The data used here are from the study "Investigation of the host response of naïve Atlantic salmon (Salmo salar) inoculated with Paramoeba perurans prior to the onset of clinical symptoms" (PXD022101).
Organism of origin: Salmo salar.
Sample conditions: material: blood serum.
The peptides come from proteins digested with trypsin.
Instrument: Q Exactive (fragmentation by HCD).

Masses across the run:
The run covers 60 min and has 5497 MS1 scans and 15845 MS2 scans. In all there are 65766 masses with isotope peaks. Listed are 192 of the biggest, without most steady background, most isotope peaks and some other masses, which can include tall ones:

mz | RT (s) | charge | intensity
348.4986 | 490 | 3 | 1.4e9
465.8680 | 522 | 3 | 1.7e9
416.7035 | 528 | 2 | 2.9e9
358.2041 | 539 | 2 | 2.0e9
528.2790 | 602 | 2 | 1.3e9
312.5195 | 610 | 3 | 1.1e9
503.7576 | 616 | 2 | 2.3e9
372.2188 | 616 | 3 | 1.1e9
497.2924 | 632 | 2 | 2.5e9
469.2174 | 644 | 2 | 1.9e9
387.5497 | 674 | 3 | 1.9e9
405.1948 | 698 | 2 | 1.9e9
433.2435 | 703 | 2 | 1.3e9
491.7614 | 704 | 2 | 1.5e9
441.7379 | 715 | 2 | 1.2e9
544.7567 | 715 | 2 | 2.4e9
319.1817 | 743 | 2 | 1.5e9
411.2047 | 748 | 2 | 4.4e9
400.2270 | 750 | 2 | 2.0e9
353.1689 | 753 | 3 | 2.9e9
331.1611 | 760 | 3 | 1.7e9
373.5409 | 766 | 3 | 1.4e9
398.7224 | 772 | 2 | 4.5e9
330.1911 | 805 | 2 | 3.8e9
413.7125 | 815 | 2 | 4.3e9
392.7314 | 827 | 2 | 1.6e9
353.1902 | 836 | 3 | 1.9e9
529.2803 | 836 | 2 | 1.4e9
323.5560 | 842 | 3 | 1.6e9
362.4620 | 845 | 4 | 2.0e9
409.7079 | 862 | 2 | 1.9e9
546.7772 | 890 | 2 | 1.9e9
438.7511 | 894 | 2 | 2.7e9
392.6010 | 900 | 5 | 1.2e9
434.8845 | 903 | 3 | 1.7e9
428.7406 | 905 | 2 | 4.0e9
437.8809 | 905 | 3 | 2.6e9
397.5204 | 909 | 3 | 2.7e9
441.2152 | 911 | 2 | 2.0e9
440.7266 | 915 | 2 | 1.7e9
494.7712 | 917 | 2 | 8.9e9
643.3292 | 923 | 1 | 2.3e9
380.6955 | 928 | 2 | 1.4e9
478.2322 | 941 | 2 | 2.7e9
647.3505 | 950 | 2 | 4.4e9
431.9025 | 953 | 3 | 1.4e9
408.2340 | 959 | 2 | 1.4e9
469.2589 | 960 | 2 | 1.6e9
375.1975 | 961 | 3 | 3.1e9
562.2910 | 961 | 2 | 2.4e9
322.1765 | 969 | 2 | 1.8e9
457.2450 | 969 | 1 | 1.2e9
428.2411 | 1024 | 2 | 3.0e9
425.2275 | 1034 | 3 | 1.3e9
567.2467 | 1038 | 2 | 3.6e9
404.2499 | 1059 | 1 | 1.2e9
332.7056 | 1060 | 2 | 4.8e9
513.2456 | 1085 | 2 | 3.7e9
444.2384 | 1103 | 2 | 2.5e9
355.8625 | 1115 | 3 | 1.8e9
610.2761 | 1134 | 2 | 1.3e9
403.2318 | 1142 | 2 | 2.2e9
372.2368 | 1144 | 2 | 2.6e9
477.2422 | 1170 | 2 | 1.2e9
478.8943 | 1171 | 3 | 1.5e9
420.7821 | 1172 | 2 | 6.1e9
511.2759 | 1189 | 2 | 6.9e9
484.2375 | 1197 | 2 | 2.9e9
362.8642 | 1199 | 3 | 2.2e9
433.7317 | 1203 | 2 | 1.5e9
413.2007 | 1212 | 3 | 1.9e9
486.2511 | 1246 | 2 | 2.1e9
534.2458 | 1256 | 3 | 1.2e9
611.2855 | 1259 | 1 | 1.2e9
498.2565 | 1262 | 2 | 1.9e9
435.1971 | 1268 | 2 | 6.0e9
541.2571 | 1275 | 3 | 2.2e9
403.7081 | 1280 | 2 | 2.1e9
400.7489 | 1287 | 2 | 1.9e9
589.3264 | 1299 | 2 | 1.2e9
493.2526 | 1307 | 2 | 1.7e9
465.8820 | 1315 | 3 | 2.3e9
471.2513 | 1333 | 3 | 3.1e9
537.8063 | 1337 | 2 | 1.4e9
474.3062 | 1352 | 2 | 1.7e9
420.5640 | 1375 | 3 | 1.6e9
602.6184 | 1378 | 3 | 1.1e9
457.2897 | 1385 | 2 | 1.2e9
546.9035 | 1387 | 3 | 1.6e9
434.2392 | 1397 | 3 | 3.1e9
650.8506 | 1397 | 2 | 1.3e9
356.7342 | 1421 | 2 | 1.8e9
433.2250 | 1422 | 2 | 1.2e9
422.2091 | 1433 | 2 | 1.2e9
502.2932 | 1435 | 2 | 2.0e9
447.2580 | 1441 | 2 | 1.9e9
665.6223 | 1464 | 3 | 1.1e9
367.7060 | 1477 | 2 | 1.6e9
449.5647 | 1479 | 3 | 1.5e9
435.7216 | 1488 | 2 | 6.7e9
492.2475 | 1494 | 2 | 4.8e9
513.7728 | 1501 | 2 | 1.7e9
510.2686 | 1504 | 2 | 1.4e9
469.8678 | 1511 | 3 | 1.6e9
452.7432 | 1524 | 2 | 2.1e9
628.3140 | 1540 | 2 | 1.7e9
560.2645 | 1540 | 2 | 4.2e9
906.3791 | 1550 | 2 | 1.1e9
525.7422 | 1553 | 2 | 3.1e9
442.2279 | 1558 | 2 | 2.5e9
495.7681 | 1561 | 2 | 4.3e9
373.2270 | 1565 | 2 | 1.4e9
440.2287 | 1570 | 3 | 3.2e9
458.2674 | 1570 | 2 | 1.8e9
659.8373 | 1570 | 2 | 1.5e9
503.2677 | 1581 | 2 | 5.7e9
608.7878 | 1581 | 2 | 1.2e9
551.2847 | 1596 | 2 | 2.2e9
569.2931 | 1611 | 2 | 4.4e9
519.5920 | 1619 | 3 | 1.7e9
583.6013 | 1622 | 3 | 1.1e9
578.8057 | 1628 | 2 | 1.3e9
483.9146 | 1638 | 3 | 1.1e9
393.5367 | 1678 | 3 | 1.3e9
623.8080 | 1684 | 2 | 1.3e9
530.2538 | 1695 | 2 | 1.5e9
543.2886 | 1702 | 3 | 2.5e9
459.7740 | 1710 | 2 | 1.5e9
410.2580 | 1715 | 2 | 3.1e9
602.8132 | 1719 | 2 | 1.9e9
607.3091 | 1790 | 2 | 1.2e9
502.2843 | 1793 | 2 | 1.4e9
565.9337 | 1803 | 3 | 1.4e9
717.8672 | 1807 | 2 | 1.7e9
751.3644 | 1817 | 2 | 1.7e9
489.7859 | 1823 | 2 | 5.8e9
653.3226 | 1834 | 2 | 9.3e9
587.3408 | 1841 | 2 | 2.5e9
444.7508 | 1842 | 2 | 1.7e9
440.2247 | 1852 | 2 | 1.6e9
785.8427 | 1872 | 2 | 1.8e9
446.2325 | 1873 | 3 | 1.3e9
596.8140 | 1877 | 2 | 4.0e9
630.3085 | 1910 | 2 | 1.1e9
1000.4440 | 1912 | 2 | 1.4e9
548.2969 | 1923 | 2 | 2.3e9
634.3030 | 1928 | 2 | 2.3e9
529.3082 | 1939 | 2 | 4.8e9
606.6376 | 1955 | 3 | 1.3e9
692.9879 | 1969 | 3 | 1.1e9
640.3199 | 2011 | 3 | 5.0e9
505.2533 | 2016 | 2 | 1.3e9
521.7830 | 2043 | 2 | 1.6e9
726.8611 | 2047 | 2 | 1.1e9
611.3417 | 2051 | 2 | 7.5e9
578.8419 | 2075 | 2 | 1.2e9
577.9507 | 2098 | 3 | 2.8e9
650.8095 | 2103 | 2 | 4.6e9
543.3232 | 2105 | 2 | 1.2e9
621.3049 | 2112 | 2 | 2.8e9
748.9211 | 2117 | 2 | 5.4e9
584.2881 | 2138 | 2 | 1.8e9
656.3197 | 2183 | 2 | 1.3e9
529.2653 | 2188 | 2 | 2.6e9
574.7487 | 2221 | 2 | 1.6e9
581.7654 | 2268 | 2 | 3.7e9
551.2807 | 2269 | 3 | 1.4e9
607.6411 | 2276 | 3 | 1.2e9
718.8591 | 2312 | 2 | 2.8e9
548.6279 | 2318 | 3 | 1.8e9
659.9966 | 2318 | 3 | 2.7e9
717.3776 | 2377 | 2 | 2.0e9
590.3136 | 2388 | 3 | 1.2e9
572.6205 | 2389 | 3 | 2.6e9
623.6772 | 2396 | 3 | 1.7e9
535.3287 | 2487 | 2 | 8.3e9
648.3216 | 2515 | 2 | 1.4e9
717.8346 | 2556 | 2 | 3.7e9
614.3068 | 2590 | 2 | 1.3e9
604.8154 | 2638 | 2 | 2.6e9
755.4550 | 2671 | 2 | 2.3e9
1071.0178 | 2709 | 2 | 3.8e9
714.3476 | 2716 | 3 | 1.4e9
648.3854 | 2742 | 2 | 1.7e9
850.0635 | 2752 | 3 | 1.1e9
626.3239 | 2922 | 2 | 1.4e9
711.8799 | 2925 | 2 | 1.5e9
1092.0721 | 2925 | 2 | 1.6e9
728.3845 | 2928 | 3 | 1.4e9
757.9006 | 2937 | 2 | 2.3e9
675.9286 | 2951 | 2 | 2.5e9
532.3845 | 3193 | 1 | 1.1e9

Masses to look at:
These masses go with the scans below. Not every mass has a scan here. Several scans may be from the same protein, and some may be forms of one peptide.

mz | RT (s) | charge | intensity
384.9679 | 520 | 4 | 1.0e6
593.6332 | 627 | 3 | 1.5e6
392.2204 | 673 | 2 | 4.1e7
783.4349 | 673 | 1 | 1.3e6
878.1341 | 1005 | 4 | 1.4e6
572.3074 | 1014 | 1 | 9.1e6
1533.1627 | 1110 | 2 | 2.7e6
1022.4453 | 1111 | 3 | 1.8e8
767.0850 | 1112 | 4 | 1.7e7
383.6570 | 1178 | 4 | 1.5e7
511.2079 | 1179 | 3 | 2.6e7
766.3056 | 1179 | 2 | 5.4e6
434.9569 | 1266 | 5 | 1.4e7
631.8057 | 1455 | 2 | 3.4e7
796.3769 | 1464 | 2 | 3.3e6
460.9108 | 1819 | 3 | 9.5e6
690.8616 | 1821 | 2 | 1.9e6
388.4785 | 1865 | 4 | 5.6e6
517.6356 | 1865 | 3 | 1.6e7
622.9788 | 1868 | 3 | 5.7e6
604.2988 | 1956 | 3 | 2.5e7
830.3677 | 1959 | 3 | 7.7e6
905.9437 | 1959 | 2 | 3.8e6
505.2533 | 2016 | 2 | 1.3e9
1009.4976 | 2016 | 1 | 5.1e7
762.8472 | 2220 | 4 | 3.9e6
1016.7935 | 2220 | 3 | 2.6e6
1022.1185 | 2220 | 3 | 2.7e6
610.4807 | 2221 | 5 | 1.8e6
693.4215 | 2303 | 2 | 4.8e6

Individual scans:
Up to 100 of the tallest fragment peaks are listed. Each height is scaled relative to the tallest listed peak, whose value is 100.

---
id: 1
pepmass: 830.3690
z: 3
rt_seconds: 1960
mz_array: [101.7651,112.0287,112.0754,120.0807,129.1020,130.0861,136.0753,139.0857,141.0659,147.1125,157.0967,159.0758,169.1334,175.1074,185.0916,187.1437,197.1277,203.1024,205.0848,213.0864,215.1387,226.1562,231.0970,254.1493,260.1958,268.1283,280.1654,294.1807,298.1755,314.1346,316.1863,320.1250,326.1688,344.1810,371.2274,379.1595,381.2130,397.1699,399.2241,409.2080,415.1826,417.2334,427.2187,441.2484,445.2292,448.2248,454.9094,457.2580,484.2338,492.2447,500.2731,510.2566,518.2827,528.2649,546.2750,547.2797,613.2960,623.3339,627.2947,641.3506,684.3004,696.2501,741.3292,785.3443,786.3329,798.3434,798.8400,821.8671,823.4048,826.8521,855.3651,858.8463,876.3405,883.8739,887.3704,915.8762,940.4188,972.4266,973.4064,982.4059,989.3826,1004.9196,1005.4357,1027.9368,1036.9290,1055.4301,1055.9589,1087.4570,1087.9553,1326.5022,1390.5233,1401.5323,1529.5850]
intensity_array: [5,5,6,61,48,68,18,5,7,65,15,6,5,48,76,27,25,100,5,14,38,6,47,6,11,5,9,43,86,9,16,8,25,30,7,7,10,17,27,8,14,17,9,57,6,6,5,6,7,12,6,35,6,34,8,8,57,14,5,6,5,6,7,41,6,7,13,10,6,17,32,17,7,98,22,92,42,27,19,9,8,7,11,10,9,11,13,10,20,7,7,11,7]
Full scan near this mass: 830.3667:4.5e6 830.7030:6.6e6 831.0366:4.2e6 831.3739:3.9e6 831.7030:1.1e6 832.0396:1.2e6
Labelled peaks:
b2	203.10
y21-CH4SO++	883.87
y21++	915.88
b3-H2O	298.18
b2-H2O	185.09
y1-NH3	130.09
y1	147.11
F immonium	120.08
y5	613.30
y3	441.25
y1-H2O	129.10
a2	175.11
internal TE	231.10
y2	294.18
y7	785.34
internal TI	215.14
b5-H2O	528.26
y20-CH4SO++	855.37
internal ITE	344.18
internal TI-CO	187.14
b4-H2O	399.22
internal ITE-H2O	326.17
internal TI-H2O	197.13
y20++	887.37
y24++ M+1	1087.96
y19++	858.85
b4	417.23
y19-CH4SO++	826.85
b3	316.19
internal TE-H2O	213.09
y24++	1087.46
y23-H2O++	1027.94
y23++	1036.93
internal GDF	320.13
b5	546.28
internal TITE	445.23
b6-H2O	641.35
a5	518.28
Likeliest peptide: TTITELGGGGGGGGGGM[Oxidation]RGDGDGDFFK
Estimated confidence: 0.90

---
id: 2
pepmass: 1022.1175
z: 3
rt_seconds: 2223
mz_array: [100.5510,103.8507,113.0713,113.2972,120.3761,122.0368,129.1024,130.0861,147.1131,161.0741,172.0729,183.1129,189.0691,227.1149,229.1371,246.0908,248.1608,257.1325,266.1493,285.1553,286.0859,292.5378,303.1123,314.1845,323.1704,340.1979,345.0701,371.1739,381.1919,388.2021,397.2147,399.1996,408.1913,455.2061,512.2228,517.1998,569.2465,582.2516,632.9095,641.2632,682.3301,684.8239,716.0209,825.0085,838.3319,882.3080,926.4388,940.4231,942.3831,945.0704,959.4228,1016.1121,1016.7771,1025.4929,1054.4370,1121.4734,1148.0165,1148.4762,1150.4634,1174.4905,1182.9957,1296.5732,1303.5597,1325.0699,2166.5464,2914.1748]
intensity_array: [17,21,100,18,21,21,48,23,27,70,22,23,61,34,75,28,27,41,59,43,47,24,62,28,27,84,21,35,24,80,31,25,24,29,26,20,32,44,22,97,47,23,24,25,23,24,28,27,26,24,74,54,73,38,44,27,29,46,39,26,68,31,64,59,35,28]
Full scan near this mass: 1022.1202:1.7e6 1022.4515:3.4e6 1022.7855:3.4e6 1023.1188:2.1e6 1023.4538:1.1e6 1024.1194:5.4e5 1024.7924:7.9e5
Labelled peaks:
a2	161.07
y23++	1183.00
b4	303.11
b2	189.07
y27++	1325.07
parent-H2O+++	1016.11
y1-H2O	129.10
b9-H2O	682.33
y20++	1054.44
y5	582.25
internal GGLG	285.16
y9	1025.49
b8-H2O	569.25
y26++	1296.57
b6-H2O	455.21
b3	246.09
b25++	1121.47
y2	248.16
y1	147.11
y29+++	940.42
y23-NH3++	1174.49
y3	408.19
y1-NH3	130.09
internal GGG	172.07
Likeliest peptide: GMGGLGGGLGSLGGGDFTSTGHQTTQISSC[Carbamidomethyl]TK with a calcium ion in place of two protons (+37.947 Da); the site is not settled
Estimated confidence: 0.40
Alternatives: something unlisted [0.60]

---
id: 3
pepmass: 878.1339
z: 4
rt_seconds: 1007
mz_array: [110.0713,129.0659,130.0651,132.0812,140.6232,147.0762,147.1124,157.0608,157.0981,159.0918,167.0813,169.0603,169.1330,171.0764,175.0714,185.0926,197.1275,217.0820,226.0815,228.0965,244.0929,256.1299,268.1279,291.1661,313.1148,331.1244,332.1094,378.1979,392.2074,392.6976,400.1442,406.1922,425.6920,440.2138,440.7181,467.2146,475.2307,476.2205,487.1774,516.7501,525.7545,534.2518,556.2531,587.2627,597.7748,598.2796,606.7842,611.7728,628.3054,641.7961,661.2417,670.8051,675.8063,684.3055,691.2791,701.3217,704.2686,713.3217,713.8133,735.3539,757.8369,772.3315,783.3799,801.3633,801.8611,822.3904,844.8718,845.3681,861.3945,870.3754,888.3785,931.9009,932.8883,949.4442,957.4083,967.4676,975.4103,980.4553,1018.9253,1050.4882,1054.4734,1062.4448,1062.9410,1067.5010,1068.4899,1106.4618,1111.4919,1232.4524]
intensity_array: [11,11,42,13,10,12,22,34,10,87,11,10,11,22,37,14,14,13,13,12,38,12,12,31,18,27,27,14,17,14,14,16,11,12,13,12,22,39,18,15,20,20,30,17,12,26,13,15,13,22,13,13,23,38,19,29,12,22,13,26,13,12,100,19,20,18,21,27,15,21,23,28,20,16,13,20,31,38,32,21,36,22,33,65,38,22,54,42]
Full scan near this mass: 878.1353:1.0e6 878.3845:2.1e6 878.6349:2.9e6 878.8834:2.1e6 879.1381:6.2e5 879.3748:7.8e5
Labelled peaks:
b7	783.38
W immonium	159.09
y11	1067.50
b10	1068.49
internal PGTHYQ	684.31
y10	980.46
internal SS	175.07
internal SS-H2O	157.06
y22++ M+1	1062.94
y21++	1018.93
y20++	975.41
y3	291.17
internal PGTHY	556.25
y19++	931.90
y17++ M+1	845.37
y7	735.35
b12-NH3++	598.28
y18++	888.38
b9-H2O++	475.23
y1	147.11
y22++	1062.44
b13-NH3++	641.80
y17++	844.87
b10-H2O	1050.49
y16++ M+1	801.86
b9	967.47
b10-H2O++	525.75
y11++	534.25
y16++	801.36
y8	822.39
y4	406.19
b9-H2O	949.44
y9-H2O	861.39
b2	197.13
internal PS	185.09
b12++	606.78
y13++	670.81
b8++	440.72
y15++	757.84
y9++	440.21
internal SS-CO	147.08
b12-H2O++	597.77
b16-NH3++	772.33
internal PGT	256.13
a2	169.13
internal PS-H2O	167.08
H immonium	110.07
internal PS-CO	157.10
Likeliest peptide: VPGTHYQPSTSGSSSSSSSSSSSSWSTGSGSK[Carbamidomethyl]DGSK
Estimated confidence: 0.70
Alternatives: something unlisted [0.30]

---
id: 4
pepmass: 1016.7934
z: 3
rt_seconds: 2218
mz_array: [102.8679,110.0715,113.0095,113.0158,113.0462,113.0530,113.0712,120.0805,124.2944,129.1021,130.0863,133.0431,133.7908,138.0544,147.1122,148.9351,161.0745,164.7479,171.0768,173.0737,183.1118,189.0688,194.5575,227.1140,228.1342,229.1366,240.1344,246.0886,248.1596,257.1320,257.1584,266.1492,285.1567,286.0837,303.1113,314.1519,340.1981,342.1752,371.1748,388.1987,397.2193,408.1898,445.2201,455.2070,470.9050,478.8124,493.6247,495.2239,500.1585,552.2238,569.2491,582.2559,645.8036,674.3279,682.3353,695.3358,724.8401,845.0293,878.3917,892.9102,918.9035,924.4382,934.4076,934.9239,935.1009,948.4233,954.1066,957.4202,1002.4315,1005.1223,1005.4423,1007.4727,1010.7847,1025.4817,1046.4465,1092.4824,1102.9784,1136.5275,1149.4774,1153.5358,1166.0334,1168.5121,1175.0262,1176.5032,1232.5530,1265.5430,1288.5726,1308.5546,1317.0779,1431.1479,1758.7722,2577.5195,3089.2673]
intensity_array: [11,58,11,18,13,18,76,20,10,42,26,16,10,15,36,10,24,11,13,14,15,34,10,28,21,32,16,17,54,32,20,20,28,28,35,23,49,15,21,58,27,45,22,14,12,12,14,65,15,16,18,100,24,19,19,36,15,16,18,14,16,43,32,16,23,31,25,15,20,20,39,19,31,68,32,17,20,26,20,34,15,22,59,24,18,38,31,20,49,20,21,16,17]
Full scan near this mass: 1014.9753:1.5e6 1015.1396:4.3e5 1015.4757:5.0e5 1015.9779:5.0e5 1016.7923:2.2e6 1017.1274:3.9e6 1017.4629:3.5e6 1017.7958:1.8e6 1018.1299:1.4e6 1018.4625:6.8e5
Labelled peaks:
y5	582.26
y9	1025.48
y4	495.22
y23++	1175.03
H immonium	110.07
y2	248.16
y27++	1317.08
y3	408.19
y8	924.44
y1-H2O	129.10
b16	1265.54
y6	695.34
y1	147.11
b4	303.11
b2	189.07
y10	1153.54
y20++	1046.45
b22++	948.42
y26++	1288.57
parent-H2O+++	1010.78
internal GGLG	285.16
y1-NH3	130.09
y10-NH3	1136.53
y30+++	954.11
a2	161.07
y11++	645.80
y29+++	935.10
b26-H2O++	1168.51
internal GGL	228.13
b21	1758.77
y21++	1102.98
F immonium	120.08
y9-H2O	1007.47
y12++	674.33
b9-H2O	682.34
b8-H2O	569.25
b3	246.09
C(cam) immonium	133.04
y13++	724.84
y23-H2O++	1166.03
b6-H2O	455.21
Likeliest peptide: GMGGLGGGLGSLGGGDFTSTGHQTTQISSC[Carbamidomethyl]TK + a sodium ion in place of a proton (+21.982 Da) (site open)
Estimated confidence: 0.90

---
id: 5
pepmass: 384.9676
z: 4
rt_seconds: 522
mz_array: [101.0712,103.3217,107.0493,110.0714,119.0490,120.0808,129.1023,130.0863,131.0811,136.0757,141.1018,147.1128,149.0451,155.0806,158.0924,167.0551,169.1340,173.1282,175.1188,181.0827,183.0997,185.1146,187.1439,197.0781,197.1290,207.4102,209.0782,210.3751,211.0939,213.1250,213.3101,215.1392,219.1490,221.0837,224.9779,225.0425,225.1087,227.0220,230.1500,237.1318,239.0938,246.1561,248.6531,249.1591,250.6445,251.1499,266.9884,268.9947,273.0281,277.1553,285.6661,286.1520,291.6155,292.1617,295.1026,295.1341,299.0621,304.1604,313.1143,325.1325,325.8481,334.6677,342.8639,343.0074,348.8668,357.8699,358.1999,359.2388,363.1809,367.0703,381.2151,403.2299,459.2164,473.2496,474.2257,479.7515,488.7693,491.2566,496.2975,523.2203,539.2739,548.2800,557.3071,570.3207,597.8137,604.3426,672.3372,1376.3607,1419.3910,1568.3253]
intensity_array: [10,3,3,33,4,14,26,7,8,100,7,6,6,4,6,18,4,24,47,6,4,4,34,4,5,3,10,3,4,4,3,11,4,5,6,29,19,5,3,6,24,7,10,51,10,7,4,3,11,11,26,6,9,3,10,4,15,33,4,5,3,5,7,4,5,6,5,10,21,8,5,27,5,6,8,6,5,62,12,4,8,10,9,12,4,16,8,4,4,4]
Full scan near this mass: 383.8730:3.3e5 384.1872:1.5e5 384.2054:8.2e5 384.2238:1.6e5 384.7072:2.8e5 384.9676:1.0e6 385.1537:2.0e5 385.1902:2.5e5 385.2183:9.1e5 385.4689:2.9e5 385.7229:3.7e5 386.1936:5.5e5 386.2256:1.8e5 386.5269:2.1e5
Labelled peaks:
y1	175.12
H immonium	110.07
y2	304.16
y3	403.23
y4++	250.64
y9++	548.28
y5	557.31
y9-H2O++	539.27
y6	672.34
y8++	479.75
y2-H2O	286.15
y1-NH3	158.09
internal TK[Carbamidomethyl]DG	459.22
y10++	597.81
b2-NH3	213.13
b2	230.15
Likeliest peptide: KTIVHTK[Carbamidomethyl]DGPVER
Estimated confidence: 0.70
Alternatives: something unlisted [0.30]

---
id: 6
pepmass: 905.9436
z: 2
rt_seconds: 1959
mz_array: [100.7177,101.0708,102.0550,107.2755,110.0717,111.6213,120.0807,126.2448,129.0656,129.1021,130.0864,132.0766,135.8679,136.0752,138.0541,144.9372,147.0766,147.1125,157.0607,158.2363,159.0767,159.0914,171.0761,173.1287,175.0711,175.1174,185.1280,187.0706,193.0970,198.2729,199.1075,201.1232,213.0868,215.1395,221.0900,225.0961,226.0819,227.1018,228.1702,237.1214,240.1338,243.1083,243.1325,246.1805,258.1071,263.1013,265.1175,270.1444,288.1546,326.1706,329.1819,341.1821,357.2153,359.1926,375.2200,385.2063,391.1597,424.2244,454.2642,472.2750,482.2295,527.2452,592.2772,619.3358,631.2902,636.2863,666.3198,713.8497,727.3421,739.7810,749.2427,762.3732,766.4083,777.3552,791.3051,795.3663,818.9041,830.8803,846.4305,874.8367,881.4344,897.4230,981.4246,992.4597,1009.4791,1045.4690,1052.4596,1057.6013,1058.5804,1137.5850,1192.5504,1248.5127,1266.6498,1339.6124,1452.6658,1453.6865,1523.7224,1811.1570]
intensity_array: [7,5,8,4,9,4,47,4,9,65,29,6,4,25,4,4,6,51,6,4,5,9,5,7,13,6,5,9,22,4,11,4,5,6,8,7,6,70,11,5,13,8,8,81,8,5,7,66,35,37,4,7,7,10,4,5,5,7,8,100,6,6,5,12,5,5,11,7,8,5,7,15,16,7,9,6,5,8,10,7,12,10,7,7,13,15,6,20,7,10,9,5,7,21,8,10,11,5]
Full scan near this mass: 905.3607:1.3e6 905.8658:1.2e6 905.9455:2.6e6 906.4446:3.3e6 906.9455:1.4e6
Labelled peaks:
y4	472.28
y2	246.18
internal PE	227.10
b3-H2O	270.14
y1-H2O	129.10
y1	147.11
F immonium	120.08
internal PEV	326.17
b3	288.15
y1-NH3	130.09
b12	1339.61
y6	766.41
y13++	762.37
b10	1045.47
y8	1009.48
b2	175.07
y5	619.34
y7	881.43
y2-H2O	228.17
internal PE-CO	199.11
y13	1523.72
b4	359.19
y9	1137.59
parent-NH3++	897.42
internal AG	129.07
b11	1192.55
internal GE	187.07
y4-H2O	454.26
E immonium	102.06
internal AGE	258.11
b4-H2O	341.18
internal SL-CO	173.13
y8-NH3	992.46
y10	1266.65
y3-H2O	357.22
b2-H2O	157.06
a2	147.08
b6-H2O	527.25
Q immonium	101.07
y14++	818.90
internal QDF	391.16
internal GE-CO	159.08
internal DF	263.10
internal LA	185.13
internal SLAG	329.18
internal SL	201.12
y3	375.22
Likeliest peptide: SSLAGEQ[Deamidated]KQDFFPEVK
Estimated confidence: 0.99

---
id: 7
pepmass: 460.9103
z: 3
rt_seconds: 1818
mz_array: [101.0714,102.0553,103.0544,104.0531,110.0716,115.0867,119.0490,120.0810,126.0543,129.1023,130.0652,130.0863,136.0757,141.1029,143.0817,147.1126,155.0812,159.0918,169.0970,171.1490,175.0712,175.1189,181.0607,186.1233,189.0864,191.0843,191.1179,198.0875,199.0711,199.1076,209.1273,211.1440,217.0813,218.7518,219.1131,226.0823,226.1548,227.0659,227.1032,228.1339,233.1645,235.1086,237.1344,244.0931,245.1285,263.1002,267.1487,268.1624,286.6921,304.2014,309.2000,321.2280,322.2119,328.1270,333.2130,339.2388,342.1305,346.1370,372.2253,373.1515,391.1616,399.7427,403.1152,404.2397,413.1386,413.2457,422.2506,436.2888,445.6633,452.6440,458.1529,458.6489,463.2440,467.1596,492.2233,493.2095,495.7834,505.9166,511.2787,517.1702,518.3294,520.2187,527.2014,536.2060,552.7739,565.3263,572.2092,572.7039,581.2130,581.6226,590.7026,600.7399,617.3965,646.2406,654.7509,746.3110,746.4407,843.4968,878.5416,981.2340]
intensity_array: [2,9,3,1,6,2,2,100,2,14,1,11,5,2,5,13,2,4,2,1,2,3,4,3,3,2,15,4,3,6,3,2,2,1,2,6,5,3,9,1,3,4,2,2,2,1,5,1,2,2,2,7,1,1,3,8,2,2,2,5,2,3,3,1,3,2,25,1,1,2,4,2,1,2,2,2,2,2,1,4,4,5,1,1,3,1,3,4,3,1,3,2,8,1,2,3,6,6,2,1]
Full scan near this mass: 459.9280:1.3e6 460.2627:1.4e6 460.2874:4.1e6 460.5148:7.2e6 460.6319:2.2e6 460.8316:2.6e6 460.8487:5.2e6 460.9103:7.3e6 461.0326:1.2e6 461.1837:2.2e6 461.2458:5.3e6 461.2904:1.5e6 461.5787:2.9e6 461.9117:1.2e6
Labelled peaks:
F immonium	120.08
y7++	422.25
y1-H2O	129.10
y1	147.11
y1-NH3	130.09
internal PE	227.10
E immonium	102.06
y5	617.40
y7	843.50
internal PE-CO	199.11
y6	746.44
b2-H2O	226.08
b4-H2O	520.22
b3-H2O	373.15
y4	518.33
internal DF-CO	235.11
y3	333.21
b6-H2O	746.31
b2-NH3	227.07
a1	101.07
y8++	495.78
y5++	309.20
internal VK[Carbamidomethyl]S	372.23
b2	244.09
b3	391.16
y7-H2O++	413.25
internal FP	245.13
internal DF	263.10
Likeliest peptide: QDFFPEVK[Carbamidomethyl]SVK
Estimated confidence: 0.90

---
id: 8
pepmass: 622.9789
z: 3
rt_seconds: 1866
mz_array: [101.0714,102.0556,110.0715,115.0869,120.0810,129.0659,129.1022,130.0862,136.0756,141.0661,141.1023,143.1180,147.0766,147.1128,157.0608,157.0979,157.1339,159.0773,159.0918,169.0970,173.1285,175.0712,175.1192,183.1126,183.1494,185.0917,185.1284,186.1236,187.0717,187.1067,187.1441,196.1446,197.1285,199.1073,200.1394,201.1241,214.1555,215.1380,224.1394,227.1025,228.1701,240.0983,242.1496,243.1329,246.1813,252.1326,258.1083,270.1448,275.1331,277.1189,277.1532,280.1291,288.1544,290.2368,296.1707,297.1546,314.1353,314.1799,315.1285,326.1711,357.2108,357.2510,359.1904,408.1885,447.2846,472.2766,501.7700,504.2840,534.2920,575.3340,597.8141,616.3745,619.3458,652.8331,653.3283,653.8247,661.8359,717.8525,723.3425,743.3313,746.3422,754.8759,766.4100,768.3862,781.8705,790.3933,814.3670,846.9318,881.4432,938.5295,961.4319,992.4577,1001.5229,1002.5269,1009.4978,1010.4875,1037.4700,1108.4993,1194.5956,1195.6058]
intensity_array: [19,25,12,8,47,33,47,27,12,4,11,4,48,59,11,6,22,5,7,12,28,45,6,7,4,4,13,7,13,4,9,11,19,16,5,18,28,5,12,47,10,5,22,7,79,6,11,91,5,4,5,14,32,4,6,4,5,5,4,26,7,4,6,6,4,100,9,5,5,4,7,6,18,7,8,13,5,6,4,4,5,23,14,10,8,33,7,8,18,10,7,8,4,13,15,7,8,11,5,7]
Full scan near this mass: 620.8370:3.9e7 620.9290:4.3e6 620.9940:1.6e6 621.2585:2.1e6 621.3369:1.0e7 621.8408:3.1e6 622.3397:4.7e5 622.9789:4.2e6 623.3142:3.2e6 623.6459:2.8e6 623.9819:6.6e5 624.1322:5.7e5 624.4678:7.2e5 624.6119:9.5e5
Relative to scan 6, this peptide measures about 56.04 Da heavier. The peaks in common include scan 6's b4, y1, y2, y4, y5, y6, y7 and y8. Moved by the same mass, divided by the ion's charge: scan 6's y13++ to 790.39, y14++ to 846.93.
Labelled peaks:
y4	472.28
b3-H2O	270.14
y2	246.18
y1	147.11
a2	147.08
internal PE	227.10
F immonium	120.08
y1-H2O	129.10
b2	175.07
internal AG	129.07
y13++	790.39
b3	288.15
internal SL-CO	173.13
y1-NH3	130.09
internal PEV	326.17
E immonium	102.06
y12++	754.88
internal LA-CO	157.13
internal LAG	242.15
Q immonium	101.07
y7	881.44
internal SL	201.12
y5	619.35
internal PE-CO	199.11
y8	1009.50
y6	766.41
internal LA	185.13
internal GE	187.07
b2-H2O	157.06
internal EQ	258.11
y2-H2O	228.17
y14++	846.93
y13-NH3++	781.87
y8-NH3	992.46
y10-NH3++	653.33
internal SL-H2O	183.11
y10-H2O++	652.83
y9 M+1	1195.61
y3-H2O	357.21
y9++	597.81
y11-NH3++	717.85
b4	359.19
y9	1194.60
internal EQ-H2O	240.10
internal GE-CO	159.08
y10++	661.84
internal QK[Carbamidomethyl]	314.18
internal GEQ	315.13
Likeliest peptide: SSLAGEQK[Carbamidomethyl]QDFFPEVK
Estimated confidence: 0.90

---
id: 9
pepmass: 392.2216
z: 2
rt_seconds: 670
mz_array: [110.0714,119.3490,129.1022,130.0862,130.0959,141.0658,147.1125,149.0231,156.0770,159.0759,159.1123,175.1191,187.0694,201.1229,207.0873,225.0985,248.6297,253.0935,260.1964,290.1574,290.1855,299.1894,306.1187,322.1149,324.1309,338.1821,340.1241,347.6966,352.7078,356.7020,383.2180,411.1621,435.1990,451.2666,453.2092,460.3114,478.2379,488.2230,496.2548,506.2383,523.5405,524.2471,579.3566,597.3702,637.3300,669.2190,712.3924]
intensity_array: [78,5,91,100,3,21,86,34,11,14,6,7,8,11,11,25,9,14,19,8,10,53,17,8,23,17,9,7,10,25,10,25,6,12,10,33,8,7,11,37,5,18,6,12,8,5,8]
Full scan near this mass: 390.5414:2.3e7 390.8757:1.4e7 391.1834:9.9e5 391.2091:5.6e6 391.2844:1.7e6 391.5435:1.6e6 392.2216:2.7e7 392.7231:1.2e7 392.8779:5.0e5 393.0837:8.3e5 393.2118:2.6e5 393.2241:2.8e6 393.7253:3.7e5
Labelled peaks:
y1-NH3	130.09
y1-H2O	129.10
y1	147.11
H immonium	110.07
y5++	299.19
b5-H2O	506.24
y4	460.31
internal HS	225.10
b4	411.16
y6++	356.70
b3	324.13
y2	260.20
b5	524.25
b3-H2O	306.12
internal HSL	338.18
a2	159.08
internal DH	253.09
y5	597.37
internal HSLL	451.27
internal HS-H2O	207.09
internal SL	201.12
internal DHSL	453.21
y5-H2O++	290.19
parent-H2O++	383.22
internal DHS	340.12
b6	637.33
b2	187.07
y6	712.39
internal DHS-H2O	322.11
y6-H2O++	347.70
y5-H2O	579.36
Likeliest peptide: ADHSLLK
Estimated confidence: 0.99

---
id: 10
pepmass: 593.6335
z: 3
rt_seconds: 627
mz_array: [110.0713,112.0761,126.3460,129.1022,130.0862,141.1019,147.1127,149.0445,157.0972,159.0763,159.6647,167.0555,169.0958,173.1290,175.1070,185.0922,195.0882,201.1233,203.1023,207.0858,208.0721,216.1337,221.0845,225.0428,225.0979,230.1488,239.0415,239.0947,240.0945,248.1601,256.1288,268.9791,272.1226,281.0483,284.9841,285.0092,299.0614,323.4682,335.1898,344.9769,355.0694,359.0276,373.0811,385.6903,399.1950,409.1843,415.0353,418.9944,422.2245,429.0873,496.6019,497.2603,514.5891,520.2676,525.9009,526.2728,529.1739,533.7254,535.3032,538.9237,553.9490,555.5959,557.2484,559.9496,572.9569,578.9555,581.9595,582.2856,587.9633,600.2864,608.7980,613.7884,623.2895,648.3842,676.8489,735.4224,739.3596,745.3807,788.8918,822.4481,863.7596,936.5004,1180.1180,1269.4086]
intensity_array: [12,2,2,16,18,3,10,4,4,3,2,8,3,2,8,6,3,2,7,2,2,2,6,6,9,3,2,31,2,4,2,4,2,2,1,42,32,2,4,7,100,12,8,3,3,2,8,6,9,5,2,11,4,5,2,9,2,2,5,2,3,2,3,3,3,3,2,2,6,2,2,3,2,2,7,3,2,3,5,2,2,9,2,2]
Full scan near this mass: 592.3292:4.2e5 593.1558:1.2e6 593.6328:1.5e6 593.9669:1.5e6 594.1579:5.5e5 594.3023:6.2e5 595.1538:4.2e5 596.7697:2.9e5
Labelled peaks:
y1-NH3	130.09
y1-H2O	129.10
H immonium	110.07
y1	147.11
y10	936.50
y4	422.22
a2	175.11
b2	203.10
y14++	676.85
b2-H2O	185.09
parent-NH3+++	587.96
y5	535.30
y16++	788.89
y2	248.16
y3	335.19
y17+++	559.95
y7	735.42
b13-H2O++	613.79
y2-H2O	230.15
b12-H2O++	557.25
y15++	745.38
b3-H2O	272.12
b4-H2O	409.18
y8	822.45
y6	648.38
Likeliest peptide: TTSHGSSK[Carbamidomethyl]GGSSLLSSTK
Estimated confidence: 0.70
Alternatives: something unlisted [0.30]

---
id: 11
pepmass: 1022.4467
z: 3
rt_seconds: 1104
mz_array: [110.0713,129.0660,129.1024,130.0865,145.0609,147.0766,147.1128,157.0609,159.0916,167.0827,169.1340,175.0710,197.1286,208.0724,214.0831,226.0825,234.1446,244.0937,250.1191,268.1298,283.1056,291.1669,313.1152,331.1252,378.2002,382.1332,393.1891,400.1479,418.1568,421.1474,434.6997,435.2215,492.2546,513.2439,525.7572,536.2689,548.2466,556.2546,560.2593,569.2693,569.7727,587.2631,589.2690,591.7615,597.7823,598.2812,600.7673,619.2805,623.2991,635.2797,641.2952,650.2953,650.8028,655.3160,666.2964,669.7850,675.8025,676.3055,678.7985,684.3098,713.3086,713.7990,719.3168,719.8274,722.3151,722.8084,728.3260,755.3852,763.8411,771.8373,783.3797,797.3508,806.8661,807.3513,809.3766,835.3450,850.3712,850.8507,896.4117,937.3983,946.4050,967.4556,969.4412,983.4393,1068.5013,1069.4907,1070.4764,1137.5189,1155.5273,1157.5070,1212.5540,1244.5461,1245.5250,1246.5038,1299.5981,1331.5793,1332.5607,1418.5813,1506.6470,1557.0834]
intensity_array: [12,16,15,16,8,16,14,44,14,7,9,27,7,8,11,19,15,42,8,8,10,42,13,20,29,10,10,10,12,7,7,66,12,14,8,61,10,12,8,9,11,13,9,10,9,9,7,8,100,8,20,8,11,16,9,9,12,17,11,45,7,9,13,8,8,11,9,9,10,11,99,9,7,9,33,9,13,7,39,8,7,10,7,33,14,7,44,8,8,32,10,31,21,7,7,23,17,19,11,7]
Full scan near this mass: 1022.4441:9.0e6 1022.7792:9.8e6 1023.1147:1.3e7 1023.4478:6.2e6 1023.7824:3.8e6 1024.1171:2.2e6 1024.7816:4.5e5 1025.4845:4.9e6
Labelled peaks:
y7	623.30
b7	783.38
y5	435.22
y6	536.27
internal PGTHYQ	684.31
y11	1070.48
internal SS-H2O	157.06
y3	291.17
y9	896.41
y8	809.38
y10	983.44
y12	1157.51
y13	1244.55
y4	378.20
internal SS	175.07
y14	1331.58
b13-H2O++	641.30
y15	1418.58
b6	655.32
internal SS-CO	147.08
y1-NH3	130.09
y2	234.14
y1-H2O	129.10
y1	147.11
W immonium	159.09
b10	1068.50
b5	492.25
H immonium	110.07
internal PGTHY	556.25
b16-H2O++	771.84
b13++ M+1	650.80
b11-NH3++	569.77
b9	967.46
internal PGTH	393.19
b12	1212.55
a2	169.13
b12-NH3++	598.28
a7	755.39
y14++	666.30
b15-H2O++	728.33
b11-H2O++	569.27
b12-H2O++	597.78
b10-H2O++	525.76
b11-H2O	1137.52
b13++	650.30
internal SG	145.06
b11	1155.53
b13	1299.60
b20-NH3++	946.41
b2	197.13
Likeliest peptide: VPGTHYQPSTSGSSSSSSSSSSSSWSTGSGSK
Estimated confidence: 0.99

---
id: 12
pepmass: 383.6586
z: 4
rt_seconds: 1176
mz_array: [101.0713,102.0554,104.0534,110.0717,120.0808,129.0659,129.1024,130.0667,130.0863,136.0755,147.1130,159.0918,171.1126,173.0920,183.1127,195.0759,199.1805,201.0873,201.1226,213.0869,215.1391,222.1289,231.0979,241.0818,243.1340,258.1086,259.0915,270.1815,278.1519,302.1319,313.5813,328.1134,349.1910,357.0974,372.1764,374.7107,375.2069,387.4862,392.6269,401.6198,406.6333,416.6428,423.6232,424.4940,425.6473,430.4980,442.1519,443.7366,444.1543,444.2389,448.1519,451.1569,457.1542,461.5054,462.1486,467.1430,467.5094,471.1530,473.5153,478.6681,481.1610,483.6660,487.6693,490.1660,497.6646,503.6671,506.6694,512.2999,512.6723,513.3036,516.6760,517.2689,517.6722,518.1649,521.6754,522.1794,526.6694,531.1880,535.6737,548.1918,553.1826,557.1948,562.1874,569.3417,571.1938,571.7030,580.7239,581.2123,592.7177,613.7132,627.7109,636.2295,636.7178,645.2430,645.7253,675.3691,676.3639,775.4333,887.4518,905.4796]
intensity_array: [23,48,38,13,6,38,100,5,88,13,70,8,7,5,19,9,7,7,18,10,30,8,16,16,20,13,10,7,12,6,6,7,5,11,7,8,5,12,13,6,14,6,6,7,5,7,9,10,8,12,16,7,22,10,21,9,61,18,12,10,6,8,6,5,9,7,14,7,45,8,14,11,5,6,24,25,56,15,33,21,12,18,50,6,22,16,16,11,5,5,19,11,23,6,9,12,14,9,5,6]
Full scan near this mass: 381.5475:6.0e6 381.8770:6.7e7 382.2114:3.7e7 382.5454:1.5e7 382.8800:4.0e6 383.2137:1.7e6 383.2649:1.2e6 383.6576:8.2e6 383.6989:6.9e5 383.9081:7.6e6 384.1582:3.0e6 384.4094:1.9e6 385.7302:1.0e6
Labelled peaks:
y1-H2O	129.10
y1-NH3	130.09
y1	147.11
E immonium	102.06
M immonium	104.05
a2	215.14
y10-H2O++	522.18
b2	243.13
y11++	580.72
y10++	531.19
y2	278.15
y12-H2O++	636.23
y9-H2O++	478.67
y8++	444.15
b3	372.18
y12++	645.24
y9++	487.67
y3	349.19
Likeliest peptide: IEEVSSGPGC[Carbamidomethyl]EAMK plus a potassium ion in place of a proton (+37.956 Da), site not determined
Estimated confidence: 0.90

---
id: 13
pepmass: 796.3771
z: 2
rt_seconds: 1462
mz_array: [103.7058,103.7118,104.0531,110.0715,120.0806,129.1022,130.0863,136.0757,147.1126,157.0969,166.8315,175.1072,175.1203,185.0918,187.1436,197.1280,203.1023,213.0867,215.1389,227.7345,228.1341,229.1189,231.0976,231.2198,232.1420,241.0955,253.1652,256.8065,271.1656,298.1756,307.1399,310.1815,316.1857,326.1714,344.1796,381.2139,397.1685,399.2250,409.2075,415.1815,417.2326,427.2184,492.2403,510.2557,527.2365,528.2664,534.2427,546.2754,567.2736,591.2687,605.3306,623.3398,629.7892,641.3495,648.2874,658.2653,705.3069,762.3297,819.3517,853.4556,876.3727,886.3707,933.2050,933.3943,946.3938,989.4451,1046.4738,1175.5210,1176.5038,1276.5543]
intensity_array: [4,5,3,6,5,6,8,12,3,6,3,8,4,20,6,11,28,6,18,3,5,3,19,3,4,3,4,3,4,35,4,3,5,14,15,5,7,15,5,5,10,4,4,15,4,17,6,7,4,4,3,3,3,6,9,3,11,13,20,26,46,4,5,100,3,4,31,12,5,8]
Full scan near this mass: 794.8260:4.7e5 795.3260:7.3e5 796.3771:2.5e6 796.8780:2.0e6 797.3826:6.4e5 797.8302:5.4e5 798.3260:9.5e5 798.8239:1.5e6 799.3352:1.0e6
Relative to scan 1, the neutral mass is about 897.35 Da lighter. Recurring here: that scan's b2, b3, b4 and b5.
Labelled peaks:
y12	933.39
y11	876.37
b3-H2O	298.18
y13	1046.47
b2	203.10
b2-H2O	185.09
y10	819.35
internal TE	231.10
internal TI	215.14
b5-H2O	528.27
internal ITE	344.18
b4-H2O	399.23
internal ITE-H2O	326.17
y9	762.33
y14	1175.52
internal TI-H2O	197.13
y8	705.31
b4	417.23
y7	648.29
a2	175.11
b5	546.28
y5	534.24
b6-H2O	641.35
internal TI-CO	187.14
internal TE-H2O	213.09
internal LGG	228.13
b3	316.19
y1	175.12
y6	591.27
M immonium	104.05
Likeliest peptide: TTITELGGGGGGGGGGM[Carbamidomethyl]R
Estimated confidence: 0.70
Alternatives: something unlisted [0.30]

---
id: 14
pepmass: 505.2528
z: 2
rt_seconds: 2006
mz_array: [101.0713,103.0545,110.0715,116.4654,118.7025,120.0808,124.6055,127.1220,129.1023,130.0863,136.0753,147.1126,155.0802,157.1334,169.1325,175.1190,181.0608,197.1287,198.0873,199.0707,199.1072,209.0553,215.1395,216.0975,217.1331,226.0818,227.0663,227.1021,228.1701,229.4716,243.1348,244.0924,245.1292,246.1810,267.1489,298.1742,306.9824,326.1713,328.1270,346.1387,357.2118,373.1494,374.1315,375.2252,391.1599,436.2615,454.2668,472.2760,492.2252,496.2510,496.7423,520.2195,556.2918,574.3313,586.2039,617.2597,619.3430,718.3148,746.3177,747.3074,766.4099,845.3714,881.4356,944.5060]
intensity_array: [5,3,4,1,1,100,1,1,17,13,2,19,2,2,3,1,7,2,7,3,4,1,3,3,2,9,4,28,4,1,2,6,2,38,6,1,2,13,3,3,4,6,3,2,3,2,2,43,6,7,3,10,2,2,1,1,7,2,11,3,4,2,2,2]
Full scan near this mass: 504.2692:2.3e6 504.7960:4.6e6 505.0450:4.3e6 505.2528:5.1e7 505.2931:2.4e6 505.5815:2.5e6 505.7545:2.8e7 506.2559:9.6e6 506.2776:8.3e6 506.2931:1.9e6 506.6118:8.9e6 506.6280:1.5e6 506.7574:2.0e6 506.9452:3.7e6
Relative to scan 7, this peptide measures about 371.22 Da lighter. Recurring here: that scan's b2, b3 and y1. Moved by the same mass: scan 7's y5 to 246.18 (y2 here), y6 to 375.23 (y3 here), y7 to 472.28 (y4 here).
Labelled peaks:
F immonium	120.08
y4	472.28
y2	246.18
internal PE	227.10
y1	147.11
y1-H2O	129.10
y1-NH3	130.09
internal PEV	326.17
b6-H2O	746.32
b4-H2O	520.22
b2-H2O	226.08
y5	619.34
parent-H2O++	496.25
b3-H2O	373.15
b2	244.09
a1	101.07
internal PE-CO	199.11
y3-H2O	357.21
y6	766.41
y2-H2O	228.17
b2-NH3	227.07
parent-NH3++	496.74
b3	391.16
b3-NH3	374.13
a2	216.10
internal FP-CO	217.13
y7	881.44
y3	375.23
internal FP	245.13
y4-H2O	454.27
Likeliest peptide: QDFFPEVK
Estimated confidence: 0.99

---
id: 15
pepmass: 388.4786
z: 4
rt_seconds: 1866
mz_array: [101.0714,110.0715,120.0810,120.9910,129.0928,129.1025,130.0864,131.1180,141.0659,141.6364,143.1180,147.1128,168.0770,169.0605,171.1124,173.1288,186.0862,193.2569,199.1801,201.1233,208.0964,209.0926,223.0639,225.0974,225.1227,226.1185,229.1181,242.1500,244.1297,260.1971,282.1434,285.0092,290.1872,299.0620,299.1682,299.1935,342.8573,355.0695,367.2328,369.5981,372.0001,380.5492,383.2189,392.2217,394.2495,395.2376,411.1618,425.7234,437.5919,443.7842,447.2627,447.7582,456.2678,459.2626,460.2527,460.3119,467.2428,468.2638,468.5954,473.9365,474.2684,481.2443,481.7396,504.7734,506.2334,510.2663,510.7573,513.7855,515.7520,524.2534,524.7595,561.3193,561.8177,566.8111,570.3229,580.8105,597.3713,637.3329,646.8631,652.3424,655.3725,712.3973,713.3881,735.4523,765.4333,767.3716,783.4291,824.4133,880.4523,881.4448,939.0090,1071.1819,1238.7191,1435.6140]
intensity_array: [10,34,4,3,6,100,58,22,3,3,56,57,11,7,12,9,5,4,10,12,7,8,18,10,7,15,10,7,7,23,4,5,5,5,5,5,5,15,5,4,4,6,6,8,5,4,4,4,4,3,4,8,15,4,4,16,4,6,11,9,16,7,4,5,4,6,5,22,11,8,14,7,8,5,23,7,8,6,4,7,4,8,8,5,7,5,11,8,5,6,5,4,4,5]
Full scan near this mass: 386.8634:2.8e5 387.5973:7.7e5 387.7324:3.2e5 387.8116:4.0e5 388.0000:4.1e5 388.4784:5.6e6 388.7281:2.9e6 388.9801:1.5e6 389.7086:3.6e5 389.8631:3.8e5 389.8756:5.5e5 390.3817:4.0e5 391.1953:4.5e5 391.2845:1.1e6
Against scan 9, this peptide measures about 767.46 Da heavier. Shared peaks include scan 9's y1, y2, y4, y5, y5++ and y6.
Labelled peaks:
y1-H2O	129.10
y1-NH3	130.09
y1	147.11
H immonium	110.07
y10++	570.32
y2	260.20
y9++	513.79
y4	460.31
y8++	456.27
y7	783.43
Q immonium	101.07
y10-NH3++	561.82
y6	712.40
y5	597.37
y8-NH3++	447.76
y7++	392.22
y10-H2O++	561.32
y7-H2O	765.43
b11-H2O++	580.81
b2-NH3	225.12
b2	242.15
y10+++	380.55
y7-H2O++	383.22
b4-H2O	394.25
y9-H2O++	504.77
y5++	299.19
y9+++	342.86
y5-H2O++	290.19
b3	299.17
y12++	655.37
b3-NH3	282.14
y12-NH3++	646.86
internal ADHS	411.16
y8-H2O++	447.26
Likeliest peptide: IQGLLDKADHSLLK
Estimated confidence: 0.99

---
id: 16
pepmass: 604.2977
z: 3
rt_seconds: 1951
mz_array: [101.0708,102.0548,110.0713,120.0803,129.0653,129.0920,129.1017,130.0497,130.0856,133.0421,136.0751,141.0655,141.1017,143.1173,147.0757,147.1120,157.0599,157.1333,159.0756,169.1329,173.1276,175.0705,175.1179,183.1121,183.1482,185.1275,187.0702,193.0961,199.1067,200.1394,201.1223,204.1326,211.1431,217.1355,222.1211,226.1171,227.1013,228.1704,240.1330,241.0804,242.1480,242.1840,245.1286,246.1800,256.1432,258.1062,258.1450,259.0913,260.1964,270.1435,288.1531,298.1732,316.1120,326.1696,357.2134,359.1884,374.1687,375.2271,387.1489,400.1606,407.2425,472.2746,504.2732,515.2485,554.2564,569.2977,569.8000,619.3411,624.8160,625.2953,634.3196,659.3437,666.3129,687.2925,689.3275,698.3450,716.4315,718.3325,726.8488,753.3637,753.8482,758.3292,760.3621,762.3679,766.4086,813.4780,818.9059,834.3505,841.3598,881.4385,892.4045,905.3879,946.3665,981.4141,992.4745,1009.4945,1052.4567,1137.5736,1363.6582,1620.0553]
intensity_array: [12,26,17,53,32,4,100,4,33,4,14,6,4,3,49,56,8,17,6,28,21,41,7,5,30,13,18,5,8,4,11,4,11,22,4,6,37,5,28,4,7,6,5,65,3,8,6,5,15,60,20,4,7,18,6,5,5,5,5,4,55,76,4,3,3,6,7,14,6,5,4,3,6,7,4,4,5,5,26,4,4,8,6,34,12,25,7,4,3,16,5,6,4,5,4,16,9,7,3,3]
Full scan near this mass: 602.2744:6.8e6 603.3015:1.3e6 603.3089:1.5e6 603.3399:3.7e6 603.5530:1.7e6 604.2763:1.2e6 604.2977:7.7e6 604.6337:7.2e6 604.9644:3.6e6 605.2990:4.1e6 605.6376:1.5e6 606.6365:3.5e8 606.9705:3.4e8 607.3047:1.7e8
Same neutral mass as scan 6, in a different charge state and at about the same time. The peaks in common include that scan's y2, y4, y5, y6, y7, y8, y13++ and y14++.
Labelled peaks:
y1-H2O	129.10
y4	472.27
y2	246.18
b3-H2O	270.14
y1	147.11
F immonium	120.08
a2	147.08
b2	175.07
internal PE	227.10
y13++	762.37
y1-NH3	130.09
internal AG	129.07
y12++	726.85
E immonium	102.05
internal SL-CO	173.13
b3	288.15
internal PEV	326.17
internal GE	187.07
internal LA-CO	157.13
y8	1009.49
y7	881.44
y5	619.34
internal LA	185.13
Q immonium	101.07
y6	766.41
internal SL	201.12
internal PE-CO	199.11
internal AGE	258.11
b2-H2O	157.06
y14++	818.91
internal LAG	242.15
internal GEQ[Deamidated]	316.11
y9++ M+1	569.80
internal Q[Deamidated]K	258.15
internal GE-CO	159.08
y3-H2O	357.21
y9++	569.30
y10-H2O++	624.82
internal FP	245.13
y2-H2O	228.17
b4	359.19
internal AGEQ[Deamidated]	387.15
internal EQ[Deamidated]	259.09
internal SL-H2O	183.11
y12-NH3++	718.33
internal FPE	374.17
internal EQ[Deamidated]-H2O	241.08
y13-H2O++	753.36
y11++	698.35
y11-H2O++	689.33
y8-NH3	992.47
y13-NH3++	753.85
Likeliest peptide: SSLAGEQ[Deamidated]KQDFFPEVK
Estimated confidence: 0.95

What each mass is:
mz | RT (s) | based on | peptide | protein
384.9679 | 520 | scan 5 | KTIVHTK[Carbamidomethyl]DGPVER (uncertain) | Fibrinogen alpha chain (A0A1S3N9Y0), if the peptide is right
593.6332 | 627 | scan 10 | TTSHGSSK[Carbamidomethyl]GGSSLLSSTK (uncertain) | Fibrinogen alpha chain (A0A1S3N9Y0), if the peptide is right
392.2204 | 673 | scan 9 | ADHSLLK | Fibrinogen alpha chain (A0A1S3N9Y0)
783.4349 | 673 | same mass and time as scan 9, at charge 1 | ADHSLLK | Fibrinogen alpha chain (A0A1S3N9Y0)
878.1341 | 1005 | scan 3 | VPGTHYQPSTSGSSSSSSSSSSSSWSTGSGSK[Carbamidomethyl]DGSK (uncertain) | Fibrinogen alpha chain (A0A1S3N9Y0), if the peptide is right
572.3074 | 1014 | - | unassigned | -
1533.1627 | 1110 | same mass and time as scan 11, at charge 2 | VPGTHYQPSTSGSSSSSSSSSSSSWSTGSGSK | Fibrinogen alpha chain (A0A1S3N9Y0)
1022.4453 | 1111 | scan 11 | VPGTHYQPSTSGSSSSSSSSSSSSWSTGSGSK | Fibrinogen alpha chain (A0A1S3N9Y0)
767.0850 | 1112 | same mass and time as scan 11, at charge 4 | VPGTHYQPSTSGSSSSSSSSSSSSWSTGSGSK | Fibrinogen alpha chain (A0A1S3N9Y0)
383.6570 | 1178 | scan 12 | IEEVSSGPGC[Carbamidomethyl]EAMK with a potassium ion in place of a proton (+37.956 Da); the site is not settled | Fibrinogen alpha chain (A0A1S3N9Y0)
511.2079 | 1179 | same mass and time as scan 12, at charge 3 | IEEVSSGPGC[Carbamidomethyl]EAMK + a potassium ion in place of a proton (+37.956 Da) (site open) | Fibrinogen alpha chain (A0A1S3N9Y0)
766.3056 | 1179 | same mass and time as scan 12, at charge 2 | IEEVSSGPGC[Carbamidomethyl]EAMK plus a potassium ion in place of a proton (+37.956 Da), site not determined | Fibrinogen alpha chain (A0A1S3N9Y0)
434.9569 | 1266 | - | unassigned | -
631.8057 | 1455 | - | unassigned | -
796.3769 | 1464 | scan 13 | TTITELGGGGGGGGGGM[Carbamidomethyl]R (uncertain) | Fibrinogen alpha chain (A0A1S3N9Y0), if the peptide is right
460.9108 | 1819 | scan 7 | QDFFPEVK[Carbamidomethyl]SVK | Fibrinogen alpha chain (A0A1S3N9Y0)
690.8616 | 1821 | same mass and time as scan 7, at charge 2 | QDFFPEVK[Carbamidomethyl]SVK | Fibrinogen alpha chain (A0A1S3N9Y0)
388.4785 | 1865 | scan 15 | IQGLLDKADHSLLK | Fibrinogen alpha chain (A0A1S3N9Y0)
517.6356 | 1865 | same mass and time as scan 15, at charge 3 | IQGLLDKADHSLLK | Fibrinogen alpha chain (A0A1S3N9Y0)
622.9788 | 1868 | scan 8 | SSLAGEQK[Carbamidomethyl]QDFFPEVK | Fibrinogen alpha chain (A0A1S3N9Y0)
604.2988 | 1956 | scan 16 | SSLAGEQ[Deamidated]KQDFFPEVK | Fibrinogen alpha chain (A0A1S3N9Y0)
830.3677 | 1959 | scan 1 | TTITELGGGGGGGGGGM[Oxidation]RGDGDGDFFK | Fibrinogen alpha chain (A0A1S3N9Y0)
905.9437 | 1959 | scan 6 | SSLAGEQ[Deamidated]KQDFFPEVK | Fibrinogen alpha chain (A0A1S3N9Y0)
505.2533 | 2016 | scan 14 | QDFFPEVK | Fibrinogen alpha chain (A0A1S3N9Y0)
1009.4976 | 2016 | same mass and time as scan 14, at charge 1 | QDFFPEVK | Fibrinogen alpha chain (A0A1S3N9Y0)
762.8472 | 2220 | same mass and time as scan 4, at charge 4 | GMGGLGGGLGSLGGGDFTSTGHQTTQISSC[Carbamidomethyl]TK plus a sodium ion in place of a proton (+21.982 Da), site not determined | Fibrinogen alpha chain (A0A1S3N9Y0)
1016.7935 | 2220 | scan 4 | GMGGLGGGLGSLGGGDFTSTGHQTTQISSC[Carbamidomethyl]TK, carrying a sodium ion in place of a proton (+21.982 Da) at an undetermined site | Fibrinogen alpha chain (A0A1S3N9Y0)
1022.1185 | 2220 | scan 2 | GMGGLGGGLGSLGGGDFTSTGHQTTQISSC[Carbamidomethyl]TK and a calcium ion in place of two protons (+37.947 Da), position not fixed by the fragments (only a guess) | Fibrinogen alpha chain (A0A1S3N9Y0), if the peptide is right
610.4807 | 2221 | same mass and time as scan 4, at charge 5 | GMGGLGGGLGSLGGGDFTSTGHQTTQISSC[Carbamidomethyl]TK and a sodium ion in place of a proton (+21.982 Da), position not fixed by the fragments | Fibrinogen alpha chain (A0A1S3N9Y0)
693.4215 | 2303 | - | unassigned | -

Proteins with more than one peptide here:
- Scans 1, 4, 6, 7, 8, 9, 11, 12, 14, 15 and 16: 9 peptides of Fibrinogen alpha chain (LOC106578169, A0A1S3N9Y0). These scans cover residues 67-80, 237-255, 274-305, 310-368 and 385-398 of its 503 residues. Scans 2, 3, 5, 10 and 13 may belong here too.